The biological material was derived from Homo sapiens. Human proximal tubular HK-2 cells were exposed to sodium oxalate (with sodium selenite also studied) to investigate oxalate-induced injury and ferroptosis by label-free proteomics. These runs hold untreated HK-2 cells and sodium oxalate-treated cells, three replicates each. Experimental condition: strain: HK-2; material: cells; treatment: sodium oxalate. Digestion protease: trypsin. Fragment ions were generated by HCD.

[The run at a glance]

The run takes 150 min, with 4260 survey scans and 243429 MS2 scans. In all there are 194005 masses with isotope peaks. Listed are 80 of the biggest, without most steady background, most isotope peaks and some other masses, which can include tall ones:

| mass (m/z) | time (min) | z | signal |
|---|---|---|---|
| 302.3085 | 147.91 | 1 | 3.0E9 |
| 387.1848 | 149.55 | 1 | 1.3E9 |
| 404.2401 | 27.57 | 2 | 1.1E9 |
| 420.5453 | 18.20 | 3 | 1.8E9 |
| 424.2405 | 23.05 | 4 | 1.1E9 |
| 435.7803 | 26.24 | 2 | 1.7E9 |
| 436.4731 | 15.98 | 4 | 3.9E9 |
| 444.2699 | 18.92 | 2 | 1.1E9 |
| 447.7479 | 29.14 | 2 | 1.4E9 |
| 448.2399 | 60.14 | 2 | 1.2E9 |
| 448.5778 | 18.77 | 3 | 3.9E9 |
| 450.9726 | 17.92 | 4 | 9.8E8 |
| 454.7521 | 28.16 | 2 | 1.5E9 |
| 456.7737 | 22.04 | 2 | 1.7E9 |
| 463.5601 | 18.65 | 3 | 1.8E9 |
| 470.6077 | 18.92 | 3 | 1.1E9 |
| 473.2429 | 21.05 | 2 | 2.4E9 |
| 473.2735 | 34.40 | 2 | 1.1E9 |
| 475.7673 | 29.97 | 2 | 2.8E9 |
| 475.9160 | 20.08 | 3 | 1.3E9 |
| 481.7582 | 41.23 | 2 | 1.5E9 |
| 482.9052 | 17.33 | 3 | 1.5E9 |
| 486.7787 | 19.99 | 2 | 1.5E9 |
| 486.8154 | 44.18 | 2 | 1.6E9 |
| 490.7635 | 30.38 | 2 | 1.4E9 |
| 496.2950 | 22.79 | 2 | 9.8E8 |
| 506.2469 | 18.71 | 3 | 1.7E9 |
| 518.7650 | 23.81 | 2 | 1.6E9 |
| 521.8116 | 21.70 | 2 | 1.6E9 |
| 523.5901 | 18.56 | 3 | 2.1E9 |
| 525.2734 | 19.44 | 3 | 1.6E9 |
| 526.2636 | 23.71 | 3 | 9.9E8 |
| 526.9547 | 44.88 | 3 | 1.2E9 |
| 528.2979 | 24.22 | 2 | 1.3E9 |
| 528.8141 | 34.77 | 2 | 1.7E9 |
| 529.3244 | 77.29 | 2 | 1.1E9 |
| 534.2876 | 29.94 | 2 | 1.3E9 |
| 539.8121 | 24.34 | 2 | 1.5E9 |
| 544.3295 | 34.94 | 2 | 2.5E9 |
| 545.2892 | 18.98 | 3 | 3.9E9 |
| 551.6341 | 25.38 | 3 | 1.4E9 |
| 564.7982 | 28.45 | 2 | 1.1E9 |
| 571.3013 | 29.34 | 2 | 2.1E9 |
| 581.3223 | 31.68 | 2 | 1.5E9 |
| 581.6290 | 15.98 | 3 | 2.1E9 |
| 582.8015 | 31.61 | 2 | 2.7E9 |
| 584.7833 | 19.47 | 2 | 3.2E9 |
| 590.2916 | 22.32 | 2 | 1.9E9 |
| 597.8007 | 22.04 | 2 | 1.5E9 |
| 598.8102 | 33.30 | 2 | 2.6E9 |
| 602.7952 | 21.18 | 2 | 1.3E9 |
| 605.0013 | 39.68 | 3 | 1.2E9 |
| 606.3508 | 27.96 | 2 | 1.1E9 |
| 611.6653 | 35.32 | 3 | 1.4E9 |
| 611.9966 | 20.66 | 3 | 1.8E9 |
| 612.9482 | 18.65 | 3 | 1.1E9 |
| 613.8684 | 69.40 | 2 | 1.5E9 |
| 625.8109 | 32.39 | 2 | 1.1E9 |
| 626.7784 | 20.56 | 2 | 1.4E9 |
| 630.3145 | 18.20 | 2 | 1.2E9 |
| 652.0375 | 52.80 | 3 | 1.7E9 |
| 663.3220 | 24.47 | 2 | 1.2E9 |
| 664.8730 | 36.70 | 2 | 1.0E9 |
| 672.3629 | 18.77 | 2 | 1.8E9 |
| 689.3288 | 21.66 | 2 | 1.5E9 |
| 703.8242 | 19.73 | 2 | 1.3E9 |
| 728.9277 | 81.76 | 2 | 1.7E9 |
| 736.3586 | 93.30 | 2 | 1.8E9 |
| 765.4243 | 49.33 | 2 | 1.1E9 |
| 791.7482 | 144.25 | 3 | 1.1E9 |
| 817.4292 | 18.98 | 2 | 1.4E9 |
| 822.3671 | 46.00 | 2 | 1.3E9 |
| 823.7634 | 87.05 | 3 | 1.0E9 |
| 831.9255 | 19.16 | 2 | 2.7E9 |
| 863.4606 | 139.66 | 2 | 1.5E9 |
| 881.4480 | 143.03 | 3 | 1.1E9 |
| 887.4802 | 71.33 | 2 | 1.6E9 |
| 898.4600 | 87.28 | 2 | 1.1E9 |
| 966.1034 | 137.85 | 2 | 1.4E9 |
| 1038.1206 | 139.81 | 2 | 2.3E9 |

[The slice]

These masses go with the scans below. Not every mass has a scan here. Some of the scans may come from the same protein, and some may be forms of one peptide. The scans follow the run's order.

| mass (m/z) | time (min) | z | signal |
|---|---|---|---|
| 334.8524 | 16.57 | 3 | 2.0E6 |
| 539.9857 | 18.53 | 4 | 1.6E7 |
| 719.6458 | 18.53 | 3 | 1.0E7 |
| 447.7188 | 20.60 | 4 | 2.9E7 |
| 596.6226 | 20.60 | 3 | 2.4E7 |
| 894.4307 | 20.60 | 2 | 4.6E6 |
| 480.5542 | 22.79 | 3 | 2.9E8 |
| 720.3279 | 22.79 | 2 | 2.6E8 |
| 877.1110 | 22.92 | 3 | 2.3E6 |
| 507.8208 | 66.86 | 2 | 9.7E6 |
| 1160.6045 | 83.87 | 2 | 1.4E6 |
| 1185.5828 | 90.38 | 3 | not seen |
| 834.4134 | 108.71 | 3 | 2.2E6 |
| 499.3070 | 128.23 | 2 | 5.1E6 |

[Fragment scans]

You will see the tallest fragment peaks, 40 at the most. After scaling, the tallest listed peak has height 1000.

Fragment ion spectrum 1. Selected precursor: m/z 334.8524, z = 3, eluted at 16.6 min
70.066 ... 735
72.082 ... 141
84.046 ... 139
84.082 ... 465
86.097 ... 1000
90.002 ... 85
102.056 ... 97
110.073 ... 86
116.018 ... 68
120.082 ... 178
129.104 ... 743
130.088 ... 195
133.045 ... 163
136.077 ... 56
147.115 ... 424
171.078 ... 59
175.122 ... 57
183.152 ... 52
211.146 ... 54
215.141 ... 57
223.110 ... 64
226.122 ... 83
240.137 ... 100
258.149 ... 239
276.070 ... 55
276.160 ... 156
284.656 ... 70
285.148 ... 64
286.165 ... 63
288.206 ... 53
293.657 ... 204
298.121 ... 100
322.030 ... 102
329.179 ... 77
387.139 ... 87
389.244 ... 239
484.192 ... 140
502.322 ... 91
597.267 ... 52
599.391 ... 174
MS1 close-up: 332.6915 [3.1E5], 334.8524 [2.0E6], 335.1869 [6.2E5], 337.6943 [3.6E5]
Labelled peaks:
mz,ion
147.115,y1 +K
276.160,y2 +E
389.244,y3 +L
502.322,y4 +L
599.391,y5 +P
276.070,b2 +C[Carbamidomethyl]D
129.104,y1-18
130.088,y1-17
258.149,y2-18
387.139,b3-17
484.192,b4-17
597.267,b5-17
133.045,a1
329.179,prec-17^3
183.152,internal PL-28
211.146,internal PL
70.066,immonium P
84.046,immonium E-18
84.082,immonium K-17
86.097,immonium L/I
102.056,immonium E
Interpretation: C[Carbamidomethyl]DKPLLEK [99%]
Source protein: Albumin (ALB, P02769, Bos taurus), a common contaminant

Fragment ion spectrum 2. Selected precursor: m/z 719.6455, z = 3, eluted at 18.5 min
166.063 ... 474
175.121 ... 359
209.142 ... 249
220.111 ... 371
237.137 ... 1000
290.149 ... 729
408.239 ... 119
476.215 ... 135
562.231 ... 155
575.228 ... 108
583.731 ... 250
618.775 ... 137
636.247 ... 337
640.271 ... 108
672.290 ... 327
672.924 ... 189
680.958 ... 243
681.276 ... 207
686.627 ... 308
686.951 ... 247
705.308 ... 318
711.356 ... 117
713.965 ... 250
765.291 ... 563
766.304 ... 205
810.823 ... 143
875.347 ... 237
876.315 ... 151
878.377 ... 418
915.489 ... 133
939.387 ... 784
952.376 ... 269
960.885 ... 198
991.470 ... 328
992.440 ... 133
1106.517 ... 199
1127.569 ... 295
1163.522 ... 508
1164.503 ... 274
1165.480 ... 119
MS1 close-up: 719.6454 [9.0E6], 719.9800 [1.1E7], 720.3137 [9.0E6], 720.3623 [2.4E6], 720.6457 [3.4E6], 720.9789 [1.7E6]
Labelled peaks:
mz,ion
175.121,y1 +R
290.149,y2 +D
476.215,y4 +AD
636.247,y5 +C[Carbamidomethyl]
765.291,y6 +E
878.377,y7 +L
991.470,y8 +L
1163.522,y10 +GD
810.823,y13^2 +C[Carbamidomethyl]C[Carbamidomethyl]H
875.347,y14^2 +E
960.885,y15^2 +K[Carbamyl]
237.137,b2 +VH
408.239,b3 +K[Carbamyl]
583.731,b9^2
640.271,b10^2 +L
952.376,y15-17^2
209.142,a2
713.965,prec-17^3
Interpretation: VHK[Carbamyl]EC[Carbamidomethyl]C[Carbamidomethyl]HGDLLEC[Carbamidomethyl]ADDR [90%]
Source protein: Albumin (ALB, P02769, Bos taurus), a common contaminant

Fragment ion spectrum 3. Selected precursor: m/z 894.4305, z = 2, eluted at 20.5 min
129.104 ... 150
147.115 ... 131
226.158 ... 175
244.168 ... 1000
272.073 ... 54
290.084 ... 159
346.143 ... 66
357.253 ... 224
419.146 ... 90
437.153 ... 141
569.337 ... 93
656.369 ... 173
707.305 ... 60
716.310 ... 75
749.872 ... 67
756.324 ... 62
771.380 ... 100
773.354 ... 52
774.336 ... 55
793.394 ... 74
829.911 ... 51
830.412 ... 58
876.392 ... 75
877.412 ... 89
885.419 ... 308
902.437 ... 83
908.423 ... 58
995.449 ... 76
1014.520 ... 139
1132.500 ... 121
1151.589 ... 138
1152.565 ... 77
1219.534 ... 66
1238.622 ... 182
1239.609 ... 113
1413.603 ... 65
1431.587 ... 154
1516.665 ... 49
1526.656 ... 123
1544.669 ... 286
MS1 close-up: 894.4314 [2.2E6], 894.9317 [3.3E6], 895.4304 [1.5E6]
Labelled peaks:
mz,ion
147.115,y1 +K
244.168,y2 +P
357.253,y3 +L
569.337,y5 +PD
656.369,y6 +S
771.380,y7 +D
1014.520,y9 +KD
1151.589,y10 +H
1238.622,y11 +S
749.872,y13^2 +FL
829.911,y14^2 +C[Carbamidomethyl]
290.084,b2 +EC[Carbamidomethyl]
437.153,b3 +F
774.336,b6 +LSH
902.437,b7 +K
1132.500,b9 +DD
1219.534,b10 +S
1431.587,b12 +PD
716.310,b12^2
1544.669,b13 +L
129.104,y1-18
226.158,y2-18
272.073,b2-18
419.146,b3-18
756.324,b6-18
1413.603,b12-18
707.305,b12-18^2
1526.656,b13-18
885.419,prec-18^2
830.412,y14^2 isotope
Interpretation: EC[Carbamidomethyl]FLSHKDDSPDLPK [99%]
Source protein: Albumin (ALB, P02769, Bos taurus), a common contaminant

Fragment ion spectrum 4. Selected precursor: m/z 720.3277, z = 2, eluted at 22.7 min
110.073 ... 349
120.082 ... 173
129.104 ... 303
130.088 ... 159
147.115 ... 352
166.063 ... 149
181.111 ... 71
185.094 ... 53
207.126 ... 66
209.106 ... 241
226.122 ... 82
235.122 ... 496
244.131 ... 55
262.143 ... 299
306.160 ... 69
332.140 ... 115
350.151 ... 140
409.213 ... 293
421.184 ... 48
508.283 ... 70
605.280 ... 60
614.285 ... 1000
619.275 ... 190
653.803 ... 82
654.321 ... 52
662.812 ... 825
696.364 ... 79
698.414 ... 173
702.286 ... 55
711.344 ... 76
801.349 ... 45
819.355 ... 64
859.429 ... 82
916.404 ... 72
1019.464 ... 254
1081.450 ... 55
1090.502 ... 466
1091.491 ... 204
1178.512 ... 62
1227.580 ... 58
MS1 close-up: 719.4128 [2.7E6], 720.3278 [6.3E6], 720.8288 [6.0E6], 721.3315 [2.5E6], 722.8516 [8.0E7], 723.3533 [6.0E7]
Labelled peaks:
mz,ion
147.115,y1 +K
262.143,y2 +D
409.213,y3 +F
508.283,y4 +V
696.364,y6 +ST
859.429,y7 +Y
1019.464,y8 +C[Carbamidomethyl]
1090.502,y9 +A
614.285,y10^2 +H
662.812,y11^2 +P
350.151,b3 +DPH
421.184,b4 +A
1178.512,b10
129.104,y1-18
130.088,y1-17
244.131,y2-18
605.280,y10-18^2
653.803,y11-18^2
332.140,b3-18
185.094,a2
181.111,internal HA-28
207.126,internal PH-28
209.106,internal HA
235.122,internal PH
306.160,internal PHA
110.073,immonium H
120.082,immonium F
Interpretation: DPHAC[Carbamidomethyl]YSTVFDK [99%]
Source protein: Albumin (ALB, P02769, Bos taurus), a common contaminant

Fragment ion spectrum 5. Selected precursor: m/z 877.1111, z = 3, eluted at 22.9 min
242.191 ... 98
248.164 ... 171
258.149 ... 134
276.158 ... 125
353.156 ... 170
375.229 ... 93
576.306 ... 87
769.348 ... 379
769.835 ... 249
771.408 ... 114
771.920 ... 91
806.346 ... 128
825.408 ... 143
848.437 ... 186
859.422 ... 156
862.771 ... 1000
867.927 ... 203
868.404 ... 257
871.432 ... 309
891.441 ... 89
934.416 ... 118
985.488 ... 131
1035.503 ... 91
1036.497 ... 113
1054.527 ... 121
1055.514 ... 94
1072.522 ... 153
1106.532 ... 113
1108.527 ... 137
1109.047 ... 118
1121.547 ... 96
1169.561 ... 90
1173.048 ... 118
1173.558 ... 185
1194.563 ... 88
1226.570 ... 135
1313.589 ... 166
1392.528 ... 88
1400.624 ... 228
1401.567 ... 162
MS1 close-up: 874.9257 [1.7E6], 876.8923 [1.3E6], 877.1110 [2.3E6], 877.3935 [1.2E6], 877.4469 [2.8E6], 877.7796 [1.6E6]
Labelled peaks:
mz,ion
276.158,y2 +EK
375.229,y3 +V
985.488,y8
1072.522,y9 +S
848.437,y14^2
1194.563,y19^2
242.191,b2 +LK
934.416,b7
891.441,b14^2
258.149,y2-18
1121.547,y18-17^2
1054.527,b17-18^2
871.432,prec-17^3
Interpretation: LKEC[Carbamidomethyl]C[Carbamidomethyl]DKPLLEK[Carbamyl]SHC[Carbamidomethyl]IAEVEK [35%]
Source protein: Albumin (ALB, P02769, Bos taurus), a common contaminant, if the peptide is right

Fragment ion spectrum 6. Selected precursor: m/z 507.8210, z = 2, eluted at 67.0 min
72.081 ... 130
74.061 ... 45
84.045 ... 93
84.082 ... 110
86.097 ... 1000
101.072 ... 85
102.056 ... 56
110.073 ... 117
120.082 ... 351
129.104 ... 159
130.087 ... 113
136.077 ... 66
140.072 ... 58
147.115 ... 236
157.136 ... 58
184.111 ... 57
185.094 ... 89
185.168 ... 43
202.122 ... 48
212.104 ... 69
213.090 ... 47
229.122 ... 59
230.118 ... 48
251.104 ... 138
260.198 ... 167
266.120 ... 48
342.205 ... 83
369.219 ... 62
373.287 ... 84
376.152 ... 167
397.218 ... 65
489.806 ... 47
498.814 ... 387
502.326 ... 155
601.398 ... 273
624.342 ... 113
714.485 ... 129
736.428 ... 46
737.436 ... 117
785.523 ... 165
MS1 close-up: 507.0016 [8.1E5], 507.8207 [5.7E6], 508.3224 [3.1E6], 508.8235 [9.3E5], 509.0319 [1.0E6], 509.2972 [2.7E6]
Labelled peaks:
mz,ion
147.115,y1 +K
260.198,y2 +L
373.287,y3 +L
502.326,y4 +E
601.398,y5 +V
714.485,y6 +L
785.523,y7 +A
230.118,b2 +QT
129.104,y1-18
130.087,y1-17
212.104,b2-18
213.090,b2-17
397.218,b4-17
624.342,b6-18
737.436,b7-18
101.072,a1
202.122,a2
498.814,prec-18^2
229.122,internal VE
342.205,internal LVE
72.081,immonium V
74.061,immonium T
84.045,immonium E-18
84.082,immonium K-17
86.097,immonium L/I
102.056,immonium E
Interpretation: QTALVELLK [99%]
Source protein: Albumin (ALB, P02769, Bos taurus), a common contaminant

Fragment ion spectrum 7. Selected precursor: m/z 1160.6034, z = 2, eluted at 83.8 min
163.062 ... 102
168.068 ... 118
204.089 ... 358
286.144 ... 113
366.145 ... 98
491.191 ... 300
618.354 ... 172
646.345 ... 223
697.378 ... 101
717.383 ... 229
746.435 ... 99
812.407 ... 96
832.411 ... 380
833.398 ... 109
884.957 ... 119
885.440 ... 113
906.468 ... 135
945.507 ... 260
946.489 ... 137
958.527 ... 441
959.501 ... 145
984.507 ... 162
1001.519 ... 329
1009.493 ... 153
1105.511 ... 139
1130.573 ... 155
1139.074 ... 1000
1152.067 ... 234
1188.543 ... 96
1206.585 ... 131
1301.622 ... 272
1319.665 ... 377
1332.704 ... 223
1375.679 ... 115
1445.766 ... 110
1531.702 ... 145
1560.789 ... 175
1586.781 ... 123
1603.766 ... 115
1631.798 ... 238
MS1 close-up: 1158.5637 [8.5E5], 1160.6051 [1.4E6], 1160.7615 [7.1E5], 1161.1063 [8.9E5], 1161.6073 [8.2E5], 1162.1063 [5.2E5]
Labelled peaks:
mz,ion
1001.519,y8
1375.679,y11 +C[Carbamidomethyl]TL
906.468,y15^2
646.345,b5
717.383,b6 +A
832.411,b7 +D
945.507,b8 +I
1105.511,b9 +C[Carbamidomethyl]
1206.585,b10 +T
1319.665,b11 +L
1531.702,b13 +PD
1009.493,b17^2
984.507,y8-17
1586.781,y13-17
1188.543,b10-18
1301.622,b11-18
1152.067,prec-17^2
Interpretation: LFTFHADIC[Carbamidomethyl]TLPDTEKQIK[Carbamyl] [80%]; or LFTFHADIC[Carbamidomethyl]TLPDTEK[Carbamyl]QIK [10%]
Source protein: Albumin (ALB, P02769, Bos taurus), a common contaminant

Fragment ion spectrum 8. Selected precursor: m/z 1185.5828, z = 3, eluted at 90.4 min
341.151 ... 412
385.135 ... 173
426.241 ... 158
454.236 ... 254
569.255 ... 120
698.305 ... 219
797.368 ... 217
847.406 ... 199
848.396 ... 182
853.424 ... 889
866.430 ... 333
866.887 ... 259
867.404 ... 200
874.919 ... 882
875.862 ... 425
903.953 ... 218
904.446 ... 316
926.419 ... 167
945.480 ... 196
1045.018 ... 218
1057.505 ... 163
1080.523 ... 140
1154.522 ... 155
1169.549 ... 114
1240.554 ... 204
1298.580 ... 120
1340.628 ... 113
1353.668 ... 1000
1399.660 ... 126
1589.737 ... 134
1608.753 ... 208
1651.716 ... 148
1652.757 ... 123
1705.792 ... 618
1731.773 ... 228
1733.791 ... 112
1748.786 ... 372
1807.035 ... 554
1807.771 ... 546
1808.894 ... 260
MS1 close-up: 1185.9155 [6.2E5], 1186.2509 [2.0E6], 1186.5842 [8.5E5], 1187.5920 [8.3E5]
Labelled peaks:
mz,ion
1154.522,y9
1748.786,y15
874.919,y15^2
385.135,b3 +SHC[Carbamidomethyl]
569.255,b5 +IA
698.305,b6 +E
797.368,b7 +V
926.419,b8 +E
1169.549,b10 +KD
1240.554,b11 +A
1353.668,b12 +I
847.406,b15^2 +PEN
903.953,b16^2 +L
1731.773,y15-17
341.151,internal PEN
454.236,internal IPEN
Interpretation: SHC[Carbamidomethyl]IAEVEKDAIPENLPPLTADFAEDK[Carbamyl]DVC[Carbamidomethyl]K [20%]; or SHC[Carbamidomethyl]IAEVEKDAIPENLPPLTADFAEDKDVC[Carbamidomethyl]K[Carbamyl] [5%]
Source protein: Albumin (ALB, P02769, Bos taurus), a common contaminant, if the peptide is right

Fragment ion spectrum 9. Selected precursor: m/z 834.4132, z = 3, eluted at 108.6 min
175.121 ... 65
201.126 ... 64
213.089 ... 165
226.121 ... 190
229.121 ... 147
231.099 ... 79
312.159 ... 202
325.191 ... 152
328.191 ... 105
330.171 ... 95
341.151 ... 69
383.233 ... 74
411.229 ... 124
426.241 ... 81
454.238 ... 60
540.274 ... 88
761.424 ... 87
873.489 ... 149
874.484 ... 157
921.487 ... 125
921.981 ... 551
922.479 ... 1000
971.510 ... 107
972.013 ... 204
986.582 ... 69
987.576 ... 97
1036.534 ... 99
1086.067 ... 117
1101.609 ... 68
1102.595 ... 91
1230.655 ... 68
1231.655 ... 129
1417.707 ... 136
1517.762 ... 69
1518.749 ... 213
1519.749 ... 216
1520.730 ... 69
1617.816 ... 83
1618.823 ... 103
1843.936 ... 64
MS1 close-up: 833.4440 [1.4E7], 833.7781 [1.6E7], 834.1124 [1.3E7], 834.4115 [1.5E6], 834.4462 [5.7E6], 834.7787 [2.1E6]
Labelled peaks: none made
Interpretation: none found

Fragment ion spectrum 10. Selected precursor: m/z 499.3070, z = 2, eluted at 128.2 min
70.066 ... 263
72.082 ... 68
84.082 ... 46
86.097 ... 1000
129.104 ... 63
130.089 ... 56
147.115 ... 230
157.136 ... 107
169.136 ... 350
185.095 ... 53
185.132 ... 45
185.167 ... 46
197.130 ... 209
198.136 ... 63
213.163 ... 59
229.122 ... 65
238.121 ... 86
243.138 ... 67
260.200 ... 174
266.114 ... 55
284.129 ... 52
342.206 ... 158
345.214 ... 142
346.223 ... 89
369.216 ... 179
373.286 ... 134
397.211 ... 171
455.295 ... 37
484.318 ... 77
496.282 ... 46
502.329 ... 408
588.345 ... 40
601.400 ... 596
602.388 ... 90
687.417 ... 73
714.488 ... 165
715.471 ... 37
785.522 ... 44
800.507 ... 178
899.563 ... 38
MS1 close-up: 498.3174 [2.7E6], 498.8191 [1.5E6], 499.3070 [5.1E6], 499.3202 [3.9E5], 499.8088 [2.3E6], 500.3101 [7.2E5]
Relative to scan 6, the neutral mass is about 17.03 Da lighter. The peaks in common include scan 6's y1, y2, y3, y4, y5, y6 and y7.
Labelled peaks:
mz,ion
147.115,y1 +K
260.200,y2 +L
373.286,y3 +L
502.329,y4 +E
601.400,y5 +V
714.488,y6 +L
785.522,y7 +A
284.129,b3 +Q[Ammonia-loss]TA
397.211,b4 +L
496.282,b5 +V
129.104,y1-18
130.089,y1-17
484.318,y4-18
266.114,b3-18
185.095,a2
369.216,a4
157.136,internal AL-28
185.132,internal AL
185.167,internal LV-28
213.163,internal LV
229.122,internal VE
243.138,internal EL
342.206,internal LVE
455.295,internal LVEL
72.082,immonium V
84.082,immonium K-17
86.097,immonium L/I
Interpretation: Q[Ammonia-loss]TALVELLK [75%]
Source protein: Albumin (ALB, P02769, Bos taurus), a common contaminant, if the peptide is right

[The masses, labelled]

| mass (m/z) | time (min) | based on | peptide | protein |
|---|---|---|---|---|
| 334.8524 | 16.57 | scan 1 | C[Carbamidomethyl]DKPLLEK | ALB of Bos taurus, a contaminant |
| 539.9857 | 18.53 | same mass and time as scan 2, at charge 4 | VHK[Carbamyl]EC[Carbamidomethyl]C[Carbamidomethyl]HGDLLEC[Carbamidomethyl]ADDR | ALB of Bos taurus, a contaminant |
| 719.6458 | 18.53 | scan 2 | VHK[Carbamyl]EC[Carbamidomethyl]C[Carbamidomethyl]HGDLLEC[Carbamidomethyl]ADDR | ALB of Bos taurus, a contaminant |
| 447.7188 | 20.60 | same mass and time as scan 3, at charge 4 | EC[Carbamidomethyl]FLSHKDDSPDLPK | ALB of Bos taurus, a contaminant |
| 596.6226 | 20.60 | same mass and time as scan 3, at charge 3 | EC[Carbamidomethyl]FLSHKDDSPDLPK | ALB of Bos taurus, a contaminant |
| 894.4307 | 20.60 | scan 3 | EC[Carbamidomethyl]FLSHKDDSPDLPK | ALB of Bos taurus, a contaminant |
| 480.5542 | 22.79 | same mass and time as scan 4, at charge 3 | DPHAC[Carbamidomethyl]YSTVFDK | ALB of Bos taurus, a contaminant |
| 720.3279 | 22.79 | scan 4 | DPHAC[Carbamidomethyl]YSTVFDK | ALB of Bos taurus, a contaminant |
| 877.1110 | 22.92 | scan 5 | LKEC[Carbamidomethyl]C[Carbamidomethyl]DKPLLEK[Carbamyl]SHC[Carbamidomethyl]IAEVEK (only a guess) | ALB of Bos taurus, a contaminant, if the peptide is right |
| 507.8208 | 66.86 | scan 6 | QTALVELLK | ALB of Bos taurus, a contaminant |
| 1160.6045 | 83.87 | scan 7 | LFTFHADIC[Carbamidomethyl]TLPDTEKQIK[Carbamyl] (site uncertain) | ALB of Bos taurus, a contaminant |
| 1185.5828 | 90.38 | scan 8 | SHC[Carbamidomethyl]IAEVEKDAIPENLPPLTADFAEDK[Carbamyl]DVC[Carbamidomethyl]K (only a guess) | ALB of Bos taurus, a contaminant, if the peptide is right |
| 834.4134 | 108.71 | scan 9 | not assigned | - |
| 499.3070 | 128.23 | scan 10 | Q[Ammonia-loss]TALVELLK (uncertain) | ALB of Bos taurus, a contaminant, if the peptide is right |

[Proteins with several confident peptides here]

- Scans 1, 2, 3, 4, 6 and 7: 6 peptides of Albumin (ALB, P02769, Bos taurus), a common contaminant. These scans cover residues 124-138, 264-280, 302-309, 388-399, 529-547 and 549-557 of its 607 residues. Scans 5, 8 and 10 may belong here too.